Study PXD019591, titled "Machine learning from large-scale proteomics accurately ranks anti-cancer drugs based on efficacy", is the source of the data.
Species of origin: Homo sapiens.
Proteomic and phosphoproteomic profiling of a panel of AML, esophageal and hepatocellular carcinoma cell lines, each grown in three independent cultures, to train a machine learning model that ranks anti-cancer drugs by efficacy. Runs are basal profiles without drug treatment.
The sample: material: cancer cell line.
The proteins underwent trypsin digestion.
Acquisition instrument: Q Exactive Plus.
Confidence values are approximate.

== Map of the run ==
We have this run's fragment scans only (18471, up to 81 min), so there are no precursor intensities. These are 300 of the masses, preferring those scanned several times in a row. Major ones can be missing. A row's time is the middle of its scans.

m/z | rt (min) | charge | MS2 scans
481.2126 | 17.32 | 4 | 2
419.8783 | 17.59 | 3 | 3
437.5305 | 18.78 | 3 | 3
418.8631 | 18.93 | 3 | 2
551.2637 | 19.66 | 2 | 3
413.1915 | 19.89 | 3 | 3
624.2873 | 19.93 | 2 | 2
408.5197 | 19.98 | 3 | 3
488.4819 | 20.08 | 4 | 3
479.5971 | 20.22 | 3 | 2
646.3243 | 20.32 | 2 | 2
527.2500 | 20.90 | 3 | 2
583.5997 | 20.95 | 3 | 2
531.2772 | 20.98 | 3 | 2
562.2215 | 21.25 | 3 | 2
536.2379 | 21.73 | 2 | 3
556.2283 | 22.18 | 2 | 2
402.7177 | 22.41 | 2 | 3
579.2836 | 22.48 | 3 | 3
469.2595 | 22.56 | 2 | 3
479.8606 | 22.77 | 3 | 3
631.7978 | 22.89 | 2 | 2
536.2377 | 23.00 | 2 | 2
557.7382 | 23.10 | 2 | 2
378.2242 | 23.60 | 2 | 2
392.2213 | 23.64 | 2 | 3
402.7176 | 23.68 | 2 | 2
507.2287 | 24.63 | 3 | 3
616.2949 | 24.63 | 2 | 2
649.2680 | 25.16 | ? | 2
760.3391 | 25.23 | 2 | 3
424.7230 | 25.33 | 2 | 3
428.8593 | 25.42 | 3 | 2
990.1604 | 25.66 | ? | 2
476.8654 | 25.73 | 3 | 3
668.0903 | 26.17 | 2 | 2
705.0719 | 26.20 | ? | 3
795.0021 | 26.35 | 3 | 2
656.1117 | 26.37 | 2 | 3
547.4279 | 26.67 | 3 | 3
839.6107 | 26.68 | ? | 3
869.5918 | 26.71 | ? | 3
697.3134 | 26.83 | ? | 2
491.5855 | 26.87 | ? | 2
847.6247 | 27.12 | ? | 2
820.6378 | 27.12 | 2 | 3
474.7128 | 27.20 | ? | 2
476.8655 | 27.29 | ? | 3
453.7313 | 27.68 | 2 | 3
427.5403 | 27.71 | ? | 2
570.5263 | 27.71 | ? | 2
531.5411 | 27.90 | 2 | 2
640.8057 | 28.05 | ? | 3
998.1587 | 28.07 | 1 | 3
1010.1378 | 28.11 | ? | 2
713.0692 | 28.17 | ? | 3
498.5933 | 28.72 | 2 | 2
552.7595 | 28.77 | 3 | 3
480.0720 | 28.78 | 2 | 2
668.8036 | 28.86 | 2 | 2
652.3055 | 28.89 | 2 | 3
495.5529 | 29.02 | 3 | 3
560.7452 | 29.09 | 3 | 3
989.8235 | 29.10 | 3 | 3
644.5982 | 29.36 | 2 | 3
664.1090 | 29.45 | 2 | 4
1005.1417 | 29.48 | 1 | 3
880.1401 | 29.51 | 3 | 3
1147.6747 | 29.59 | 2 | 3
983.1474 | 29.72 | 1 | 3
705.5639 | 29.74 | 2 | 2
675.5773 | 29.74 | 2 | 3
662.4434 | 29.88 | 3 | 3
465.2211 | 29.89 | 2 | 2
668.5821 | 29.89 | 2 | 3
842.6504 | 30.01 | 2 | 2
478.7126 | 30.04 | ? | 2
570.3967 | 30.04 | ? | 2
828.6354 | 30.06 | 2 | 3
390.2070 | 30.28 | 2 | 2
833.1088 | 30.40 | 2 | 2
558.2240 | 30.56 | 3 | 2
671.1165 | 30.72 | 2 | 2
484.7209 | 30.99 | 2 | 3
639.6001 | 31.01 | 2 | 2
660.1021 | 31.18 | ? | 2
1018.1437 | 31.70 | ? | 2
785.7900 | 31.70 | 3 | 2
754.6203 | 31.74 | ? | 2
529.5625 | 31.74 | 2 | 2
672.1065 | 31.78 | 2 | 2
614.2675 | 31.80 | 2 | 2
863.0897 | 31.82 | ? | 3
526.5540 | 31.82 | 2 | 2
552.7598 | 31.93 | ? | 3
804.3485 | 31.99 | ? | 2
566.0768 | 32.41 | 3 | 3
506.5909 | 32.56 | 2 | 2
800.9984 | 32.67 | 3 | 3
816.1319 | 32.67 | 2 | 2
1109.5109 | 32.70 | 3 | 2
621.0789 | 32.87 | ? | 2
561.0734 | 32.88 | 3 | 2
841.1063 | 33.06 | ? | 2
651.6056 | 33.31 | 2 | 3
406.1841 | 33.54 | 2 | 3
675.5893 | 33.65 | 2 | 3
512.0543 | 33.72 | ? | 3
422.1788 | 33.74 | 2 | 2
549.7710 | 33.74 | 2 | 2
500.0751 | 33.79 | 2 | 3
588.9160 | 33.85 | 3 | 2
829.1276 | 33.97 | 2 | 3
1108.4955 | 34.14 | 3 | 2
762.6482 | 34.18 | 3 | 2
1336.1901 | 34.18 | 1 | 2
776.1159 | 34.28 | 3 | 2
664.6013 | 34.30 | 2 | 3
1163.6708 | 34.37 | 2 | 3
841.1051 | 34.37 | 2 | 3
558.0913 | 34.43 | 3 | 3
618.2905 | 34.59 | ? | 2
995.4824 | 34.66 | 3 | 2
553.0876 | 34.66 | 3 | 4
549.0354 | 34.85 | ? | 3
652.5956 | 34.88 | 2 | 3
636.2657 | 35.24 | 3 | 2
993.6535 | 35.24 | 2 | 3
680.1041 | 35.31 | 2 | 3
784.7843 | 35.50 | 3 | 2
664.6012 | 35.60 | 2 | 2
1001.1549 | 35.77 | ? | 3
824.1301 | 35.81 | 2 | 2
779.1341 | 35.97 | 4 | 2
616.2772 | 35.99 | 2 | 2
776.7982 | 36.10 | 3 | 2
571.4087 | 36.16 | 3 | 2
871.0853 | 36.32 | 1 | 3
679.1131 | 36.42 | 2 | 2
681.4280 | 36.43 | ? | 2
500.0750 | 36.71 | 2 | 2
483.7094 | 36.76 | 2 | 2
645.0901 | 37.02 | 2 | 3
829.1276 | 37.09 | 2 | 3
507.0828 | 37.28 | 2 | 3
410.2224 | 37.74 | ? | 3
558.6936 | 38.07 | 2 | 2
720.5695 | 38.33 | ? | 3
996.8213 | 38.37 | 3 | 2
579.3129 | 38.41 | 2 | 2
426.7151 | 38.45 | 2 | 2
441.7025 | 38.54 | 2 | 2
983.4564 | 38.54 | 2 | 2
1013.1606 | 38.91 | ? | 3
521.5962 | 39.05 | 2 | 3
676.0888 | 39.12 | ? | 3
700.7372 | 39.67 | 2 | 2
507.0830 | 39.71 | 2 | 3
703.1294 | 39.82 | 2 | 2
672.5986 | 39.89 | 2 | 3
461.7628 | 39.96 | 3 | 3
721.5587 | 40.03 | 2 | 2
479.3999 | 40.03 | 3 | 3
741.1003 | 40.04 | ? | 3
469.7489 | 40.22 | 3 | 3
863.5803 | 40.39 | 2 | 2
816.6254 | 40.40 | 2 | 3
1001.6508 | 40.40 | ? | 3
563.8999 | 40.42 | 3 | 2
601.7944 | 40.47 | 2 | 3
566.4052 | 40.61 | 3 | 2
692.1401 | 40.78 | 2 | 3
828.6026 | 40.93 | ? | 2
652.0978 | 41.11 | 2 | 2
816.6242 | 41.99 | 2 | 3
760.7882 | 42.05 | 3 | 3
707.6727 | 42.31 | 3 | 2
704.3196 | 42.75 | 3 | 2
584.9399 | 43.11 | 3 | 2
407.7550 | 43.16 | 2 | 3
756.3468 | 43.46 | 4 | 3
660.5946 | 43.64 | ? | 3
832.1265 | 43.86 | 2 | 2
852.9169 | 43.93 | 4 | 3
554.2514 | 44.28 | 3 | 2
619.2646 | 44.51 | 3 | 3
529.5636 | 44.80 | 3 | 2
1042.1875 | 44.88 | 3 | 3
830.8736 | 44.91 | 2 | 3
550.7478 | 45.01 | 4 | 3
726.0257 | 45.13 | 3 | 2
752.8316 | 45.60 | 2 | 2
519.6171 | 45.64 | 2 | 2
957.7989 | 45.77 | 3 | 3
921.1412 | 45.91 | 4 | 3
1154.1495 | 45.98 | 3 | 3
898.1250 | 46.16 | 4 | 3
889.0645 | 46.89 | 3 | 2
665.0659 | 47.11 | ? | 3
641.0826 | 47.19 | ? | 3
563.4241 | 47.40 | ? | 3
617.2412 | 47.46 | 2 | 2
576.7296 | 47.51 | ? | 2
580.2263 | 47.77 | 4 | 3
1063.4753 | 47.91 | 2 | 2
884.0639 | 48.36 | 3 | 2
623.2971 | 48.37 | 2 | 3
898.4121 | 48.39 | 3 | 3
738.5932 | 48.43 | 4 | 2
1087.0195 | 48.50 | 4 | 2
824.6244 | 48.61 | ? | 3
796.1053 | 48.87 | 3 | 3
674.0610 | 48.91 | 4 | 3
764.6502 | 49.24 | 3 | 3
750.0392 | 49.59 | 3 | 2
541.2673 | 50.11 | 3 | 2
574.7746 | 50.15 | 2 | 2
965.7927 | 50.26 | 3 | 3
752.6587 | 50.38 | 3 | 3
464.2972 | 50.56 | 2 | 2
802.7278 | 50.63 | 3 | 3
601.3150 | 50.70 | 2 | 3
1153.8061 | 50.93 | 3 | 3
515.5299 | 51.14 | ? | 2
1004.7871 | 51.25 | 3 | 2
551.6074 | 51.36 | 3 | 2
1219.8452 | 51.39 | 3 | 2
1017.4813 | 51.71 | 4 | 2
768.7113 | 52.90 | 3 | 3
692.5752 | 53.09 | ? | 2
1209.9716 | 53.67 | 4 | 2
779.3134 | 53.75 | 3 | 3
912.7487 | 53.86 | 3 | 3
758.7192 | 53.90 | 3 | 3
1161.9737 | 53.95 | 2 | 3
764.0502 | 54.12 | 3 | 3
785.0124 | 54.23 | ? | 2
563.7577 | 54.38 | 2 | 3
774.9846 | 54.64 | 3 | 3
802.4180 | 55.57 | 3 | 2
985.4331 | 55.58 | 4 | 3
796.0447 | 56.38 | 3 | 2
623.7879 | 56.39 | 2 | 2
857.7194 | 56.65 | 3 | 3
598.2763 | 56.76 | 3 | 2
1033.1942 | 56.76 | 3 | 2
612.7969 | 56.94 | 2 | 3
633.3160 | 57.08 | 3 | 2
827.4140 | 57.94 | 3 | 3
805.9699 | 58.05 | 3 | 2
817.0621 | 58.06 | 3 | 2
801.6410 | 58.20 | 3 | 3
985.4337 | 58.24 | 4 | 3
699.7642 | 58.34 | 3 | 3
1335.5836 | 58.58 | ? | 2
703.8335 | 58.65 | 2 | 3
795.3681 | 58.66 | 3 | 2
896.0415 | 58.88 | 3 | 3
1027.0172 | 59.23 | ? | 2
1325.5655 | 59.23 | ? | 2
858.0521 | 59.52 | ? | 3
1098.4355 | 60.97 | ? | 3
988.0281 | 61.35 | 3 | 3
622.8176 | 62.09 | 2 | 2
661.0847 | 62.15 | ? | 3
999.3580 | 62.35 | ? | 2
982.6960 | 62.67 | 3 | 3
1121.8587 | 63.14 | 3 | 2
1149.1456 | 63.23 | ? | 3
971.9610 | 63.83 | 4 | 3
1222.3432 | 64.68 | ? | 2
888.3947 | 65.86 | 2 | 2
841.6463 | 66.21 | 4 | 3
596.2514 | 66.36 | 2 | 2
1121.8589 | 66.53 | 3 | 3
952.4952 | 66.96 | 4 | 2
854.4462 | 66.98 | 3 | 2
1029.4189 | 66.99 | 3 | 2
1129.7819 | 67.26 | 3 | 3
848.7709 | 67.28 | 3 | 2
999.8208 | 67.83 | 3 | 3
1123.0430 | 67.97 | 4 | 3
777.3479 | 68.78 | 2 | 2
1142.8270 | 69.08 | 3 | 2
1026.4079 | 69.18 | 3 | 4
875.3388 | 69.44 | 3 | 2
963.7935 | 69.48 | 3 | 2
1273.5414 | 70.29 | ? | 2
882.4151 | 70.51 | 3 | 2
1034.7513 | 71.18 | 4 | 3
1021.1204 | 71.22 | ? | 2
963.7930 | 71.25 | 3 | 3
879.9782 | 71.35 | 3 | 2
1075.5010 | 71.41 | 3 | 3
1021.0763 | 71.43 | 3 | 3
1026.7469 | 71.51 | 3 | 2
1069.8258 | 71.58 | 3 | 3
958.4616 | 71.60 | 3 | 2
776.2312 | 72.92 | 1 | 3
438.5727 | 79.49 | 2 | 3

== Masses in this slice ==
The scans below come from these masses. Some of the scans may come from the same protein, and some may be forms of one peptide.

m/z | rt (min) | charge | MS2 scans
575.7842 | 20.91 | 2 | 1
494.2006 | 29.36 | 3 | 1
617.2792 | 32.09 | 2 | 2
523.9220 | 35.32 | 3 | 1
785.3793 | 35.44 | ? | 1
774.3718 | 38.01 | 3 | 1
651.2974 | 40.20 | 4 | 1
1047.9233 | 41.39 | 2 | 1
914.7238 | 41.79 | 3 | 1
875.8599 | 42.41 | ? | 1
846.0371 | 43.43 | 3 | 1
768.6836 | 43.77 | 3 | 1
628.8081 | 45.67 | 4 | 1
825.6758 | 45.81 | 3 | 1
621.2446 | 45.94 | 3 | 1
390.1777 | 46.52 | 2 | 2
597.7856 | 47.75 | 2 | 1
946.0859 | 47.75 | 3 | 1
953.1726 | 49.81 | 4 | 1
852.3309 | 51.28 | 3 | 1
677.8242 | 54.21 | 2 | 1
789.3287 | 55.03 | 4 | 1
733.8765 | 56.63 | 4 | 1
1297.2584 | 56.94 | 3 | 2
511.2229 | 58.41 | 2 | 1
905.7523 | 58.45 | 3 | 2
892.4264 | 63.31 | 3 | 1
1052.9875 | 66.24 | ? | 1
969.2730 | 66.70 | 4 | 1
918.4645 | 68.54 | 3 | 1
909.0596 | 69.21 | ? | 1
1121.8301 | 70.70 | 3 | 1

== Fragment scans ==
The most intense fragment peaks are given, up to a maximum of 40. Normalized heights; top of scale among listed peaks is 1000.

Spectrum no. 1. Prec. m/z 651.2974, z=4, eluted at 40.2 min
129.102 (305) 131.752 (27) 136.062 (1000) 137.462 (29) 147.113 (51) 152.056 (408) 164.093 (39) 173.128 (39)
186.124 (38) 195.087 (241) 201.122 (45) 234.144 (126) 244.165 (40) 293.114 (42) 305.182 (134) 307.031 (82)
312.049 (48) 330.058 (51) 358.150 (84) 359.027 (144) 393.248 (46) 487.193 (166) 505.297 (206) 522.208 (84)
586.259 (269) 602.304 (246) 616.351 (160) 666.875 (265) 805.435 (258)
Interpretation: GHYEVTGS[+79.9663]DDETGKLQGSGVSLASK (70%); GHYEVT[+79.9663]GSDDETGKLQGSGVSLASK (25%)
The doubt is over which residue is modified.
Peak identities (first sequence): y1-18 (129.10), y1 (147.11), int(GK) (186.12), b2 (195.09), y4-17^2+ (201.12), y2 (234.14), int(YE) (293.11), y3 (305.18), b3 (358.15), b4 (487.19), y5 (505.30), b10-98^2+ (522.21), b5 (586.26), y13^2+ (616.35), y14^2+ (666.88), y9 (805.44)

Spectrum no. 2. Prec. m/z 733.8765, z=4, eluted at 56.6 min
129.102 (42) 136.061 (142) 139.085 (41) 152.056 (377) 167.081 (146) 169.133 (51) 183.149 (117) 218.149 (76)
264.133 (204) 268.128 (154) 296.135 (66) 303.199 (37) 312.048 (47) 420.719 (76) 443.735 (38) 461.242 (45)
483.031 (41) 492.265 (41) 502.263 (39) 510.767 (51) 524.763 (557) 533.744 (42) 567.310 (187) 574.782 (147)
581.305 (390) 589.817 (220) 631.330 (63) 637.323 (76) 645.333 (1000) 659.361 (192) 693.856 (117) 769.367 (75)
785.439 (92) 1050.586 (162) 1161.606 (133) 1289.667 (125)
Interpretation: TGHILHPEYLQPLPSTPVS[+79.9663]PIELDAK (90%)
Peak identities: y1-18 (129.10), y2 (218.15), b3 (296.14), int(YLQP) (502.26), b9^2+ (524.76), y10^2+ (574.78), b10^2+ (581.31), b11^2+ (645.33), b6 (659.36), b12^2+ (693.86), y7 (785.44), y10-98 (1050.59), b10 (1161.61), b11 (1289.67)

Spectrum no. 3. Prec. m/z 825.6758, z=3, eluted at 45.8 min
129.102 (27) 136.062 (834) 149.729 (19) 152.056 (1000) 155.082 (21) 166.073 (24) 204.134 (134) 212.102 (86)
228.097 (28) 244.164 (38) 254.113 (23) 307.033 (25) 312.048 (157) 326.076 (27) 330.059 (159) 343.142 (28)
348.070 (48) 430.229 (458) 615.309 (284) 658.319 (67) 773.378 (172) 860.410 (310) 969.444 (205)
Interpretation: TGS[+79.9663]PSSSASAC[+57.0215]SPGGMLSSAGGAPEGK (70%); T[+79.9663]GSPSSSASAC[+57.0215]SPGGMLSSAGGAPEGK (5%); TGSPSSSASAC[+57.0215]S[+79.9663]PGGMLSSAGGAPEGK (5%); another sequence or form (20%)
The doubt is over which residue is modified.
Peak identities (first sequence): y1-18 (129.10), y2 (204.13), int(PGG) (212.10), b3-98 (228.10), b3 (326.08), int(PGGM) (343.14), y4 (430.23), y7 (615.31), y15^2+ (658.32), y9 (773.38), y10 (860.41)

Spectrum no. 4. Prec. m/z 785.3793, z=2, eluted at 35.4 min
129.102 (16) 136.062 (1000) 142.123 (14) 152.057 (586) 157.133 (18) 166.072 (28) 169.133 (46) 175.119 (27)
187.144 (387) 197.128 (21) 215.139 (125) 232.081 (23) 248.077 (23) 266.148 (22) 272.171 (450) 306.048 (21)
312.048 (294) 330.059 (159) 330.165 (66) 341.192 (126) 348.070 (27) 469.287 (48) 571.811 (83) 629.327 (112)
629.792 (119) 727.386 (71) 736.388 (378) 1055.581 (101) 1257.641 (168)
Interpretation: TLDSGTSEIVKS[+79.9663]PR (99%)
Peak identities: y1 (175.12), a2 (187.14), b2-18 (197.13), b2 (215.14), y2 (272.17), b3 (330.17), y3-98 (341.19), y4-98 (469.29), y11-98^2+ (571.81), y12-98^2+ (629.33), prec-98^2+ (736.39), y10-98 (1055.58), y12-98 (1257.64)

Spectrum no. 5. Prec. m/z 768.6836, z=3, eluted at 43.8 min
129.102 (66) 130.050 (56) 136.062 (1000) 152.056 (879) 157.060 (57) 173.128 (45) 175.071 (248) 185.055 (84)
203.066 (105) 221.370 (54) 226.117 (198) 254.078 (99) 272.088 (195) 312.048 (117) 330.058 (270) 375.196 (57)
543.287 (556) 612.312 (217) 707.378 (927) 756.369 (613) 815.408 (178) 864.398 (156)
Interpretation: DSSSSLTDPQVSYVKS[+79.9663]PAAER (85%); another sequence or form (15%)
Peak identities: a2 (175.07), b2-18 (185.06), b2 (203.07), int(PQ) (226.12), b3-18 (272.09), y3 (375.20), y5 (543.29), y6-98 (612.31), y13-98^2+ (707.38), y13^2+ (756.37), y15-98^2+ (815.41), y15^2+ (864.40)

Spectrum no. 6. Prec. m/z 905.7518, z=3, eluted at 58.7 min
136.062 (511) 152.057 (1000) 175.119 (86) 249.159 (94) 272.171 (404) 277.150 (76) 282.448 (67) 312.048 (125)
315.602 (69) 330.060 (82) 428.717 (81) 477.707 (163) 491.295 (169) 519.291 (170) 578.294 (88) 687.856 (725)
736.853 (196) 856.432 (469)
Interpretation: ETIQGTGSWGPEPPGPGIPPAY[+79.9663]SSPR (35%); another sequence or form (65%)
Peak identities: y1 (175.12), y2 (272.17), y8^2+ (477.71), y14^2+ (736.85)

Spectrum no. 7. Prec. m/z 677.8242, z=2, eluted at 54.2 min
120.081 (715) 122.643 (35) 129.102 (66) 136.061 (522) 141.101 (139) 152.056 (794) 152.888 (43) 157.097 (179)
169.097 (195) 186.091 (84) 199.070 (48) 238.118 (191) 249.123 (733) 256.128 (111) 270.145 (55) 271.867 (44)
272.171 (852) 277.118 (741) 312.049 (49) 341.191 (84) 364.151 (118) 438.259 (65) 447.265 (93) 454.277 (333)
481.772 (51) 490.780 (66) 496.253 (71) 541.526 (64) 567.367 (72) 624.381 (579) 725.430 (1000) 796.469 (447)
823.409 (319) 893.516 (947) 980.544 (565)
Interpretation: FESPATGILS[+79.9663]PR (99%)
Peak identities: immonium F (120.08), int(PA-28) (141.10), int(PA) (169.10), int(SPA-18) (238.12), a2 (249.12), int(SPA) (256.13), int(PAT) (270.15), y2 (272.17), b2 (277.12), y3-98 (341.19), b3 (364.15), y9-98^2+ (447.27), y4-98 (454.28), y10-98^2+ (490.78), y9^2+ (496.25), y5-98 (567.37), y6-98 (624.38), y7-98 (725.43), y8-98 (796.47), y7 (823.41), y9-98 (893.52), y10-98 (980.54)

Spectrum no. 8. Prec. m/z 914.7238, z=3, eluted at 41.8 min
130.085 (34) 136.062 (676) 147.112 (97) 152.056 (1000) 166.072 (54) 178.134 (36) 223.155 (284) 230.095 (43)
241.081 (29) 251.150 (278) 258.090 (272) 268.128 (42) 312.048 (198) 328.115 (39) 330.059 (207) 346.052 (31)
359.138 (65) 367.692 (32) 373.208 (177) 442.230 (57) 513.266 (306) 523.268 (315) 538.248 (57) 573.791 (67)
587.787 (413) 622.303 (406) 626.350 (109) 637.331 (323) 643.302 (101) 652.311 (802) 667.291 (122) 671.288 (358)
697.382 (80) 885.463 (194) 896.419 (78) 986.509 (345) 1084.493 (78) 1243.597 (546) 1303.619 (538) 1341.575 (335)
Interpretation: HIKEEPLS[+79.9663]EEEPC[+57.0215]TSTAIAS[+79.9663]PEK (99%)
Peak identities: y1-17 (130.09), y1 (147.11), a2 (223.16), int(PC[+57.0215]-28) (230.10), b2 (251.15), int(PC[+57.0215]) (258.09), int(PC[+57.0215]T) (359.14), b6^2+ (367.69), y3 (373.21), y4-98 (442.23), y5-98 (513.27), b9-98^2+ (523.27), b10-98^2+ (587.79), y12-98^2+ (622.30), y6-98 (626.35), b5 (637.33), b11-98^2+ (652.31), y12^2+ (671.29), y7-98 (697.38), y9-98 (885.46), y8 (896.42), y10-98 (986.51), y10 (1084.49), y12-98 (1243.60), b11-98 (1303.62), y12 (1341.58)

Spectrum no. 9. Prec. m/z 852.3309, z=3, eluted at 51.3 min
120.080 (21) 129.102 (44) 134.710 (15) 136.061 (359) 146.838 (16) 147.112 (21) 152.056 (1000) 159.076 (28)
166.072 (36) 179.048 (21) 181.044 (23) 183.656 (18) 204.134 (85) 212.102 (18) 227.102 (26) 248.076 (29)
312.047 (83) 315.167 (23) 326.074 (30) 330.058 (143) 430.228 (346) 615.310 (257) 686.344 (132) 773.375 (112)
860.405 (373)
Interpretation: TGS[+79.9663]PSSSASAC[+57.0215]S[+79.9663]PGGMLSSAGGAPEGK (50%); TGS[+79.9663]PSSSAS[+79.9663]AC[+57.0215]SPGGMLSSAGGAPEGK (5%); TGS[+79.9663]PSSS[+79.9663]ASAC[+57.0215]SPGGMLSSAGGAPEGK (5%); TGS[+79.9663]PS[+79.9663]SSASAC[+57.0215]SPGGMLSSAGGAPEGK (5%); another sequence or form (35%)
The doubt is over which residue is modified.
Peak identities (first sequence): y1-18 (129.10), y1 (147.11), b2 (159.08), y2 (204.13), int(PGG) (212.10), int(PE) (227.10), y3-18 (315.17), b3 (326.07), y4 (430.23), y7 (615.31), y8 (686.34), y9 (773.38), y10 (860.41)

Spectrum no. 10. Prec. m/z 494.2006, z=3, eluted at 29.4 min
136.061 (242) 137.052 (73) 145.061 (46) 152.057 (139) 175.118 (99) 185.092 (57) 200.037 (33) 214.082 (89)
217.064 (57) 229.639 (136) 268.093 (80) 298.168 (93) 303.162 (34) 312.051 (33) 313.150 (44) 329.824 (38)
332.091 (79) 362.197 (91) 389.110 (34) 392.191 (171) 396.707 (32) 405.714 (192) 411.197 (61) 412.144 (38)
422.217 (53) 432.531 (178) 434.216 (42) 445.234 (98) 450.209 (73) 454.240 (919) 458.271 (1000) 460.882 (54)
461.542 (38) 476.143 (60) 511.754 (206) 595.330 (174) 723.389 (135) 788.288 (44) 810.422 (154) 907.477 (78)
Interpretation: SGS[+79.9663]M[+15.9949]DPSGAHPSVR (70%); S[+79.9663]GSM[+15.9949]DPSGAHPSVR (30%)
The doubt is over which residue is modified.
Peak identities (first sequence): b2 (145.06), y1 (175.12), int(PS) (185.09), b3-98 (214.08), y4^2+ (229.64), y5^2+ (298.17), int(PSGA) (313.15), y7^2+ (362.20), y8-18^2+ (396.71), y8^2+ (405.71), y9-18^2+ (445.23), int(PSGAH) (450.21), y9^2+ (454.24), y4 (458.27), prec-98^3+ (461.54), b5-98 (476.14), y10^2+ (511.75), y5 (595.33), y7 (723.39), b9-98 (788.29), y8 (810.42), y9 (907.48)

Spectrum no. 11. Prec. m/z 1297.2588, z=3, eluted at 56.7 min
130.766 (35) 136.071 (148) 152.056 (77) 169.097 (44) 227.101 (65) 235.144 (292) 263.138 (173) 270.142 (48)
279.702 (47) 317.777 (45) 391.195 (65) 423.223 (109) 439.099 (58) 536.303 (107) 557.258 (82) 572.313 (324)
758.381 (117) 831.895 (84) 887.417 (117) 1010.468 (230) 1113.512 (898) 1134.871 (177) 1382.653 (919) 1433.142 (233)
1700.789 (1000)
Interpretation: YVQPPEVIGPMRPEQFS[+79.9663]DEVEPATPEEGEPATQR (60%); another sequence or form (40%)
Peak identities: int(PA) (169.10), int(PE) (227.10), a2 (235.14), b2 (263.14), int(PAT) (270.14), b3 (391.20), int(PPEV) (423.22), int(PPEVI) (536.30), y10^2+ (557.26), y5 (572.31), y7 (758.38), y8 (887.42), y10 (1113.51), y13 (1382.65)

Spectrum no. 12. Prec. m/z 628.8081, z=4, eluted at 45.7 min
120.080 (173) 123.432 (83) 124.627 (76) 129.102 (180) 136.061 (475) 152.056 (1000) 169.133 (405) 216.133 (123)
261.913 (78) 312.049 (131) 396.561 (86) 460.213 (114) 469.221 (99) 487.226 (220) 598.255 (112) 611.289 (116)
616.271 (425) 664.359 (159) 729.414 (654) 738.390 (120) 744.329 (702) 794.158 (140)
Interpretation: HTTFEQPVFSVSKQS[+79.9663]PPISTSK (45%); HTTFEQPVFS[+79.9663]VSKQSPPISTSK (5%); HTTFEQPVFSVS[+79.9663]KQSPPISTSK (5%); another sequence or form (45%)
The doubt is over which residue is modified.
Peak identities (first sequence): immonium F (120.08), y1-18 (129.10), y2-18 (216.13), b4-18 (469.22), b4 (487.23), b5-18 (598.26), y11-18^2+ (611.29), b5 (616.27), y13-98^2+ (664.36), y7 (729.41), b6 (744.33)

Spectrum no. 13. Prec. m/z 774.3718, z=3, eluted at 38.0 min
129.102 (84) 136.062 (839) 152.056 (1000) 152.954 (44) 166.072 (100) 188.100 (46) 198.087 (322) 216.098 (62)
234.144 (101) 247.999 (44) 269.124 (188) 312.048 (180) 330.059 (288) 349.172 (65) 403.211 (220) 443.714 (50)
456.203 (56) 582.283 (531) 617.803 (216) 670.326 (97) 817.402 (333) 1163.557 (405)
Interpretation: KKPGDASSLPDAGLS[+79.9663]PGSQVDSK (85%); another sequence or form (15%)
Peak identities: b2^2+ (129.10), y2 (234.14), y3 (349.17), y9-98^2+ (443.71), y14-98^2+ (670.33), y8 (817.40)

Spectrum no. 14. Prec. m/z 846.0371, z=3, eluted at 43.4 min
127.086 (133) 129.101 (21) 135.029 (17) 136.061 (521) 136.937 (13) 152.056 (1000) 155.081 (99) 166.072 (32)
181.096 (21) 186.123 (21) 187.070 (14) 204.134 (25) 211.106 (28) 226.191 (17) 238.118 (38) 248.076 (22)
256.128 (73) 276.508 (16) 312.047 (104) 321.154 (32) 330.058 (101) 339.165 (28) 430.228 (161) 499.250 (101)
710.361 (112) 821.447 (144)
Interpretation: GPTTGEGALDLSDVHS[+79.9663]PPKS[+79.9663]PEGK (60%); GPTTGEGALDLS[+79.9663]DVHSPPKS[+79.9663]PEGK (15%); GPTT[+79.9663]GEGALDLSDVHSPPKS[+79.9663]PEGK (10%); another sequence or form (15%)
The doubt is over which residue is modified.
Peak identities (first sequence): a2 (127.09), y1-18 (129.10), b2 (155.08), y2-18 (186.12), y2 (204.13), b3-18 (238.12), b3 (256.13), b4-18 (339.17), y4 (430.23), y5-98 (499.25), y8-98 (821.45)

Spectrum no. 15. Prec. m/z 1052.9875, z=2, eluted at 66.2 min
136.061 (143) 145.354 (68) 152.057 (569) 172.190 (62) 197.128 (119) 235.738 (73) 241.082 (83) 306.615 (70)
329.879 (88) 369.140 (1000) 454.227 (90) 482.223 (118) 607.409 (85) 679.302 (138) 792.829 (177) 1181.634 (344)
Interpretation: [-17.0265]-QEQINTEPLEDTVLS[+79.9663]PTK (45%); [-17.0265]-QEQINTEPLEDTVLSPT[+79.9663]K (15%); another sequence or form (40%)
The doubt is over which residue is modified.
Peak identities (first sequence): b2 (241.08), b3 (369.14), a4 (454.23), b4 (482.22), b6-18 (679.30), y11-98 (1181.63)

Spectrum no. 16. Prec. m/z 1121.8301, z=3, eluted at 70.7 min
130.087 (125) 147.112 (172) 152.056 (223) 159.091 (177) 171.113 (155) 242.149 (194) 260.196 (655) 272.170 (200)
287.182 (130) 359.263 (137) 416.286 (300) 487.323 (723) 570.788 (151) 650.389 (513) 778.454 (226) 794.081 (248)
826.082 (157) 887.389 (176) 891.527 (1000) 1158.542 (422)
Interpretation: LGATPETDEDLAWDSDNDSSS[+79.9663]SVLQYAGVLK (20%); LGATPETDEDLAWDSDNDSS[+79.9663]SSVLQYAGVLK (15%); LGAT[+79.9663]PETDEDLAWDSDNDSSSSVLQYAGVLK (15%); LGATPETDEDLAWDSDNDSSSS[+79.9663]VLQYAGVLK (15%); another sequence or form (35%)
The doubt is over which residue is modified.
Peak identities (first sequence): y1-17 (130.09), y1 (147.11), immonium W (159.09), b2 (171.11), b3 (242.15), y2 (260.20), y3 (359.26), y4 (416.29), y5 (487.32), y6 (650.39), y7 (778.45), y8 (891.53)

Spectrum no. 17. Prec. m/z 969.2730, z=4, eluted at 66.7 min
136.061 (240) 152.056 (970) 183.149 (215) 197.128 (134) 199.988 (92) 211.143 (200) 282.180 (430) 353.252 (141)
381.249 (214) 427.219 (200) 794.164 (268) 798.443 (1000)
Interpretation: VPLAPITDPQQLQLS[+79.9663]PLKGLSLVDKENTPPALSGTR (25%); VPLAPITDPQQLQLSPLKGLSLVDKENT[+79.9663]PPALSGTR (25%); VPLAPITDPQQLQLSPLKGLS[+79.9663]LVDKENTPPALSGTR (5%); another sequence or form (45%)
The doubt is over which residue is modified.
Peak identities (first sequence): b2 (197.13), int(PLA) (282.18), a4 (353.25), b4 (381.25), int(PITD) (427.22), y8 (798.44)

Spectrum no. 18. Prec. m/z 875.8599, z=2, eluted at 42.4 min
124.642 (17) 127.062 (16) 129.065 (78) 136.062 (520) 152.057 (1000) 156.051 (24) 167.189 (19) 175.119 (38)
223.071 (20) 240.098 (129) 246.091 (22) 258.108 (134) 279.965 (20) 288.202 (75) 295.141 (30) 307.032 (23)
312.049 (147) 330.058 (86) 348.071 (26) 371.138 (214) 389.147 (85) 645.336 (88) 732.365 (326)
Interpretation: EQMMNSSISS[+79.9663]GSGSLR (30%); EQMMNSSISSGSGS[+79.9663]LR (25%); EQMMNSSISSGS[+79.9663]GSLR (25%); another sequence or form (20%)
The doubt is over which residue is modified.
Peak identities (first sequence): y1 (175.12), b2-18 (240.10), b2 (258.11), y2 (288.20), b3-18 (371.14), b3 (389.15), y7-98 (645.34), y8-98 (732.37)

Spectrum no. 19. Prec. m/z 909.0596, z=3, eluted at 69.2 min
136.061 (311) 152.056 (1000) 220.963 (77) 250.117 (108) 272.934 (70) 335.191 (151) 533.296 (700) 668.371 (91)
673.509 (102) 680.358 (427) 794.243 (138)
Interpretation: NYSEVIEVDES[+79.9663]DVEEDIFPTTSK (20%); NYS[+79.9663]EVIEVDESDVEEDIFPTTSK (20%); NY[+79.9663]SEVIEVDESDVEEDIFPTTSK (15%); another sequence or form (45%)
The doubt is over which residue is modified.
Peak identities (first sequence): a2 (250.12), y3 (335.19), y5 (533.30), y6 (680.36)

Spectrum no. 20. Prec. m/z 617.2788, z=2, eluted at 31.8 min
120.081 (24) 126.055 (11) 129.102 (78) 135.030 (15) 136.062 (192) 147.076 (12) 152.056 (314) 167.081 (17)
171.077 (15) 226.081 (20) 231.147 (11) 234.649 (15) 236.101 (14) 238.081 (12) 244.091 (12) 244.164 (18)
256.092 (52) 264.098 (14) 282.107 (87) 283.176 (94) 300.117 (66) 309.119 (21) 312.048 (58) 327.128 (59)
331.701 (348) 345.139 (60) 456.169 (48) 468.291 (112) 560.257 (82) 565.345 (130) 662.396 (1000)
Interpretation: SSS[+79.9663]TEPPPPVR (40%); S[+79.9663]SSTEPPPPVR (20%); SS[+79.9663]STEPPPPVR (20%); SSST[+79.9663]EPPPPVR (15%)
The doubt is over which residue is modified.
Peak identities (first sequence): a2 (147.08), b3-98 (244.09), y5^2+ (283.18), y6^2+ (331.70), b4-98 (345.14), y4 (468.29), y5 (565.35), y6 (662.40)

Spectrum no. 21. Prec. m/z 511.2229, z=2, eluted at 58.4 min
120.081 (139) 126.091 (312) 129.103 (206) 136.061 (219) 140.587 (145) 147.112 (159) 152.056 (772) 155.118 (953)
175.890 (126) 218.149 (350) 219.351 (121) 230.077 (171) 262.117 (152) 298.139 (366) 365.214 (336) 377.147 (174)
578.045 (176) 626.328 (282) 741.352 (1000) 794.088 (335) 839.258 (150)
Interpretation: S[+79.9663]LDNFFAK (99%)
Peak identities: immonium F (120.08), y1-18 (129.10), y1 (147.11), y2 (218.15), b3-98 (298.14), y3 (365.21), y5 (626.33), y6 (741.35)

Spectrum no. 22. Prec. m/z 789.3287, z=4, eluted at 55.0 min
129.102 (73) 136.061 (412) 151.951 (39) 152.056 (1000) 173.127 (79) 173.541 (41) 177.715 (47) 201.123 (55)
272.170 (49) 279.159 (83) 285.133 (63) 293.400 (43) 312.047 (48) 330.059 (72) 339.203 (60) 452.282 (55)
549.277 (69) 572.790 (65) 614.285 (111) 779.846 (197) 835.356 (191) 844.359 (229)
Interpretation: HFS[+79.9663]TLKDDDLVEFSDLES[+79.9663]EDDERPR (30%); HFST[+79.9663]LKDDDLVEFSDLES[+79.9663]EDDERPR (10%); HFSTLKDDDLVEFS[+79.9663]DLES[+79.9663]EDDERPR (10%); HFS[+79.9663]TLKDDDLVEFS[+79.9663]DLESEDDERPR (5%); another sequence or form (45%)
The doubt is over which residue is modified.
Peak identities (first sequence): y2 (272.17), y4^2+ (279.16), b2 (285.13), y10-98^2+ (614.29)

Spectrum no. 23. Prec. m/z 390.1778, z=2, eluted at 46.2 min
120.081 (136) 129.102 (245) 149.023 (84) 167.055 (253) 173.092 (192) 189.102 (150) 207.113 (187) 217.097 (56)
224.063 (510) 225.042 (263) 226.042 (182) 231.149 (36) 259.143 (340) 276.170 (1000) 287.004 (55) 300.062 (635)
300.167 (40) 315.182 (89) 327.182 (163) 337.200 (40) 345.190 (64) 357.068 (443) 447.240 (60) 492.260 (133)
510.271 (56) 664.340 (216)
Interpretation: none found

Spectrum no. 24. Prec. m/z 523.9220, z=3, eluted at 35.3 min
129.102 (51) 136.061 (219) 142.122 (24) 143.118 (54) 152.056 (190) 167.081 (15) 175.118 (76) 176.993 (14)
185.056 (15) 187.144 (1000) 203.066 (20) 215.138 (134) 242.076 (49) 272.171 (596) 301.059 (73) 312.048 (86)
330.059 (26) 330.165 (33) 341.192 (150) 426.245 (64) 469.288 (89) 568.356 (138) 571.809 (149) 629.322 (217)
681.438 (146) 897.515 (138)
Same neutral mass as scan 4, in a different charge state and at about the same time. The peaks in common include scan 4's b2, b3, y1 and y2.
Interpretation: TLDSGTSEIVKS[+79.9663]PR (99%)
Peak identities: y1 (175.12), int(DS-18) (185.06), a2 (187.14), int(DS) (203.07), b2 (215.14), y2 (272.17), b3 (330.17), y3-98 (341.19), y4-98 (469.29), y5-98 (568.36), y11-98^2+ (571.81), y12-98^2+ (629.32), y6-98 (681.44), y8-98 (897.52)

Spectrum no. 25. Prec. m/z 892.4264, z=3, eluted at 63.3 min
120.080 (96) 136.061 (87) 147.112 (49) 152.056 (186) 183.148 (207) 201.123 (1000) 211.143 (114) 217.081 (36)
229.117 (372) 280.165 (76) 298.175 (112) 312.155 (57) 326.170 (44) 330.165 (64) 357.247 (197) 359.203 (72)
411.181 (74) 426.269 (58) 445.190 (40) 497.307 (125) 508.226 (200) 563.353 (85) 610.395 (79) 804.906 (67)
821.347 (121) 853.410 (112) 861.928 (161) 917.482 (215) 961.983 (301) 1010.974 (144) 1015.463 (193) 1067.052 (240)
Interpretation: DITDPLSLNTC[+57.0215]TDEGHVVLAS[+79.9663]PLK (90%)
Peak identities: y1 (147.11), int(PL-28) (183.15), a2 (201.12), int(PL) (211.14), int(TD) (217.08), b2 (229.12), int(PLS-18) (280.17), int(PLS) (298.18), b3-18 (312.16), int(DPL) (326.17), b3 (330.17), y3 (357.25), y4-98 (426.27), b4 (445.19), y5-98 (497.31), y6-98 (610.40), y15-98^2+ (804.91), y16-98^2+ (861.93), y18-98^2+ (961.98), y18^2+ (1010.97), y20-98^2+ (1067.05)

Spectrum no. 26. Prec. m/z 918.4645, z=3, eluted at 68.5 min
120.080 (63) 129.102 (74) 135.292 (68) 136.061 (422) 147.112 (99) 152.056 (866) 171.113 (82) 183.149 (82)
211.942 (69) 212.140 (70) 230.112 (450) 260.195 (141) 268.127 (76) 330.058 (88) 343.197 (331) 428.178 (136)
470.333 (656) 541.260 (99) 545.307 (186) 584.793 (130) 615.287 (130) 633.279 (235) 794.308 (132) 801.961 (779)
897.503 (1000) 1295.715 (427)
Interpretation: TQLWASEPGTPPLPT[+79.9663]SLPSQN[+0.9840]PILK (55%); TQLWASEPGTPPLPT[+79.9663]SLPSQ[+0.9840]NPILK (15%); another sequence or form (30%)
Peak identities (first sequence): y1-18 (129.10), y1 (147.11), b2 (230.11), y2 (260.20), b3 (343.20), int(PSQN[+0.9840]) (428.18), y4 (470.33), y8 (897.50)

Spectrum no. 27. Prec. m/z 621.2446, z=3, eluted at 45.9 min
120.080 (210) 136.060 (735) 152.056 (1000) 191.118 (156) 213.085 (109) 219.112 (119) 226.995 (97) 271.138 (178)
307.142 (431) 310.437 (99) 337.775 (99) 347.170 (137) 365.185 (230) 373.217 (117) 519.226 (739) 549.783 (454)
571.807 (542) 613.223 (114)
Interpretation: AFQLEEGEET[+79.9663]EPDC[+57.0215]K (90%)
Peak identities: immonium F (120.08), a2 (191.12), b2 (219.11), y2 (307.14), b3 (347.17), y4 (519.23)

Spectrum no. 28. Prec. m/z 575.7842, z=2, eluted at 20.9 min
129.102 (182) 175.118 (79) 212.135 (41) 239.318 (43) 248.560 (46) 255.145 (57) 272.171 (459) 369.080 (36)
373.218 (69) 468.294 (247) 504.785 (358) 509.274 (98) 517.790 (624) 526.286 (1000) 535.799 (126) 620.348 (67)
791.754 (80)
Interpretation: KGTQTS[+79.9663]PVPR (60%); KGT[+79.9663]QTSPVPR (20%); KGTQT[+79.9663]SPVPR (10%)
The doubt is over which residue is modified.
Peak identities (first sequence): y1 (175.12), y2-17 (255.15), y2 (272.17), y4 (468.29)

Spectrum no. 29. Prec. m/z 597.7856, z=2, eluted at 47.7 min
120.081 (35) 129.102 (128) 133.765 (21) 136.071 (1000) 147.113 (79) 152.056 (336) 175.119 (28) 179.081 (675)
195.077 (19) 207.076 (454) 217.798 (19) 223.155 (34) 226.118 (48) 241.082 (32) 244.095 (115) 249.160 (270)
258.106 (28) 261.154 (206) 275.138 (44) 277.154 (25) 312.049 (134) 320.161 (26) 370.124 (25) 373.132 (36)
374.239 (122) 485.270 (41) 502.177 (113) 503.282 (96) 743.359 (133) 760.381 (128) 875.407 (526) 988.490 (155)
Interpretation: ENEEFTGQLK (50%); another sequence or form (50%)
Peak identities: immonium F (120.08), y1-18 (129.10), y1 (147.11), b2 (244.10), b3 (373.13), b4 (502.18)

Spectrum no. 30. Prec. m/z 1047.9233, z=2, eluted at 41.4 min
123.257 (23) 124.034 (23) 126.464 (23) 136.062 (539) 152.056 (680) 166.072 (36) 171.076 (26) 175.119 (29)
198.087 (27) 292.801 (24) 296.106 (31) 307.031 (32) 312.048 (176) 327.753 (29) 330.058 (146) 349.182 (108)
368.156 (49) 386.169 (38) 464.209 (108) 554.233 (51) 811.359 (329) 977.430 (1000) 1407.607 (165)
Interpretation: GGTTSWGTSGQPS[+79.9663]PSYDSSR (90%)
Peak identities: y1 (175.12), b3-18 (198.09), y3 (349.18), b5-18 (386.17), y4 (464.21), y7 (811.36), y9-98 (977.43), y14-98 (1407.61)

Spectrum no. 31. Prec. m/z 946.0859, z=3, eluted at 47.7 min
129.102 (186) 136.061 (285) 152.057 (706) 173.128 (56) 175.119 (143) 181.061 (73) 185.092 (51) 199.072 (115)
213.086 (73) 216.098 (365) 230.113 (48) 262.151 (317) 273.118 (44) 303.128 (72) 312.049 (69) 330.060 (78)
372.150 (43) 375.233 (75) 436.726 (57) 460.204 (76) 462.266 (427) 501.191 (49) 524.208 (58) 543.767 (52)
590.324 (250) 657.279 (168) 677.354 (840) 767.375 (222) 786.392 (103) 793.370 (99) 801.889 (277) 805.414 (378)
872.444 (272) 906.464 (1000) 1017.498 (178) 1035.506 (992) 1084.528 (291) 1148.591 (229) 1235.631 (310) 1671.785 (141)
Interpretation: SQSSEGVSSLSSS[+79.9663]PSNSLETQSQSLSR (85%); another sequence or form (15%)
Peak identities: y1 (175.12), int(PS) (185.09), b2-17 (199.07), b2 (216.10), int(TQ) (230.11), y2 (262.15), b3 (303.13), b4-18 (372.15), y3 (375.23), y4 (462.27), b5-18 (501.19), y5 (590.32), b7-18 (657.28), y6 (677.35), y14^2+ (767.38), y15-98^2+ (801.89), y7 (805.41), y8 (906.46), y9-18 (1017.50), y9 (1035.51), y10 (1148.59), y11 (1235.63)

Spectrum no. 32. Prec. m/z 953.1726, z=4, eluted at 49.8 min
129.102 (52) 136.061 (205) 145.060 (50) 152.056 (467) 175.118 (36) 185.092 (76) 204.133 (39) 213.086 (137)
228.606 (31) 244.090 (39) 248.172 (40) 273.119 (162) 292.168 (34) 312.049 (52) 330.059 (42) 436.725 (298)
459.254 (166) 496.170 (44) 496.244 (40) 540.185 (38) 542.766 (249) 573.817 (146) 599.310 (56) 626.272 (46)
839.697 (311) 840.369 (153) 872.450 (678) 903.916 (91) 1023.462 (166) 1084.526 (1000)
Interpretation: KYTLENKEEGSLS[+79.9663]DTEADAVS[+79.9663]GQLPDPTTNPSAGK (10%); KYT[+79.9663]LENKEEGSLSDTEADAVS[+79.9663]GQLPDPTTNPSAGK (10%); KYTLENKEEGS[+79.9663]LSDTEADAVS[+79.9663]GQLPDPTTNPSAGK (10%); another sequence or form (70%)
The doubt is over which residue is modified.
Peak identities (first sequence): y1-18 (129.10), int(GS) (145.06), int(PS) (185.09), y2 (204.13), int(PD) (213.09), b2 (292.17), y9^2+ (436.73), y5 (459.25), y11^2+ (542.77), y12^2+ (599.31), y9 (872.45), b16-98^2+ (903.92), y11 (1084.53)

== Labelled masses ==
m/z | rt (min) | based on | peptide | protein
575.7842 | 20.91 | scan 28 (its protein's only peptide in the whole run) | KGTQTS[+79.9663]PVPR (site uncertain) | ZNF423 (rests on one peptide)
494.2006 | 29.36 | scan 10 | SGS[+79.9663]M[+15.9949]DPSGAHPSVR (site uncertain) | KHDRBS1
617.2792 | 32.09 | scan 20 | SSS[+79.9663]TEPPPPVR (site uncertain) | CPSF7
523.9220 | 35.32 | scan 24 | TLDSGTSEIVKS[+79.9663]PR | ESF1
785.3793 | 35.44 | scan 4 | TLDSGTSEIVKS[+79.9663]PR | ESF1
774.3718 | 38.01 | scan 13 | KKPGDASSLPDAGLS[+79.9663]PGSQVDSK | MYO9B
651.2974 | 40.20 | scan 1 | GHYEVTGS[+79.9663]DDETGKLQGSGVSLASK (site uncertain) | AHNAK
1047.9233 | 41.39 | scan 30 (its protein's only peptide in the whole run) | GGTTSWGTSGQPS[+79.9663]PSYDSSR | TCF12 (rests on one peptide)
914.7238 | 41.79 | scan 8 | HIKEEPLS[+79.9663]EEEPC[+57.0215]TSTAIAS[+79.9663]PEK | NOP58
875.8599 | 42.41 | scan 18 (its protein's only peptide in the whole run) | EQMMNSSISS[+79.9663]GSGSLR (site uncertain) | DLG1 (rests on one peptide)
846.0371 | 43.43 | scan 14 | GPTTGEGALDLSDVHS[+79.9663]PPKS[+79.9663]PEGK (site uncertain) | CEP43
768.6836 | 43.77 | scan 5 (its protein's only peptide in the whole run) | DSSSSLTDPQVSYVKS[+79.9663]PAAER | FARP2 (rests on one peptide)
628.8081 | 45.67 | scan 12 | HTTFEQPVFSVSKQS[+79.9663]PPISTSK (only a guess) | TTK, if the peptide is right
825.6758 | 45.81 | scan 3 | TGS[+79.9663]PSSSASAC[+57.0215]SPGGMLSSAGGAPEGK (uncertain) | ZNF503, if the peptide is right
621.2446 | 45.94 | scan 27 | AFQLEEGEET[+79.9663]EPDC[+57.0215]K | COIL
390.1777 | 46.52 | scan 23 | not assigned | -
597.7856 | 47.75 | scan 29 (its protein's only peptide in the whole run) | ENEEFTGQLK (uncertain) | SYNE2, if the peptide is right (rests on one peptide)
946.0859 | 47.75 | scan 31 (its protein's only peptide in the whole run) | SQSSEGVSSLSSS[+79.9663]PSNSLETQSQSLSR | UBE4B (rests on one peptide)
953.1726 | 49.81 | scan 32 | KYTLENKEEGSLS[+79.9663]DTEADAVS[+79.9663]GQLPDPTTNPSAGK (only a guess) | LRRC47, if the peptide is right
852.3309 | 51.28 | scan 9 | TGS[+79.9663]PSSSASAC[+57.0215]S[+79.9663]PGGMLSSAGGAPEGK (uncertain) | ZNF503, if the peptide is right
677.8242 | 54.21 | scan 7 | FESPATGILS[+79.9663]PR | RANBP2
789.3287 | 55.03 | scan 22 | HFS[+79.9663]TLKDDDLVEFSDLES[+79.9663]EDDERPR (only a guess) | CHD8, if the peptide is right
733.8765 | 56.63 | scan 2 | TGHILHPEYLQPLPSTPVS[+79.9663]PIELDAK | ZNF503
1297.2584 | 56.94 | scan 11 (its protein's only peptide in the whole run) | YVQPPEVIGPMRPEQFS[+79.9663]DEVEPATPEEGEPATQR (uncertain) | GAGE5 (or a close relative), if the peptide is right (rests on one peptide)
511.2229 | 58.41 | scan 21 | S[+79.9663]LDNFFAK | CDV3
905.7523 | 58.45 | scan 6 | ETIQGTGSWGPEPPGPGIPPAY[+79.9663]SSPR (only a guess) | SENP3, if the peptide is right
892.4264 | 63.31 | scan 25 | DITDPLSLNTC[+57.0215]TDEGHVVLAS[+79.9663]PLK | MEPCE
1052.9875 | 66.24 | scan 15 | [-17.0265]-QEQINTEPLEDTVLS[+79.9663]PTK (only a guess) | POLR1G, if the peptide is right
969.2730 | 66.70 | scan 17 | VPLAPITDPQQLQLS[+79.9663]PLKGLSLVDKENTPPALSGTR (only a guess) | RRM2, if the peptide is right
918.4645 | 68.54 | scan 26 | TQLWASEPGTPPLPT[+79.9663]SLPSQN[+0.9840]PILK (uncertain) | SRRT, if the peptide is right
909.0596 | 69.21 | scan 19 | NYSEVIEVDES[+79.9663]DVEEDIFPTTSK (only a guess) | MRE11, if the peptide is right
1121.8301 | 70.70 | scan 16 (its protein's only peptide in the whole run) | LGATPETDEDLAWDSDNDSSS[+79.9663]SVLQYAGVLK (only a guess) | C19orf47, if the peptide is right (rests on one peptide)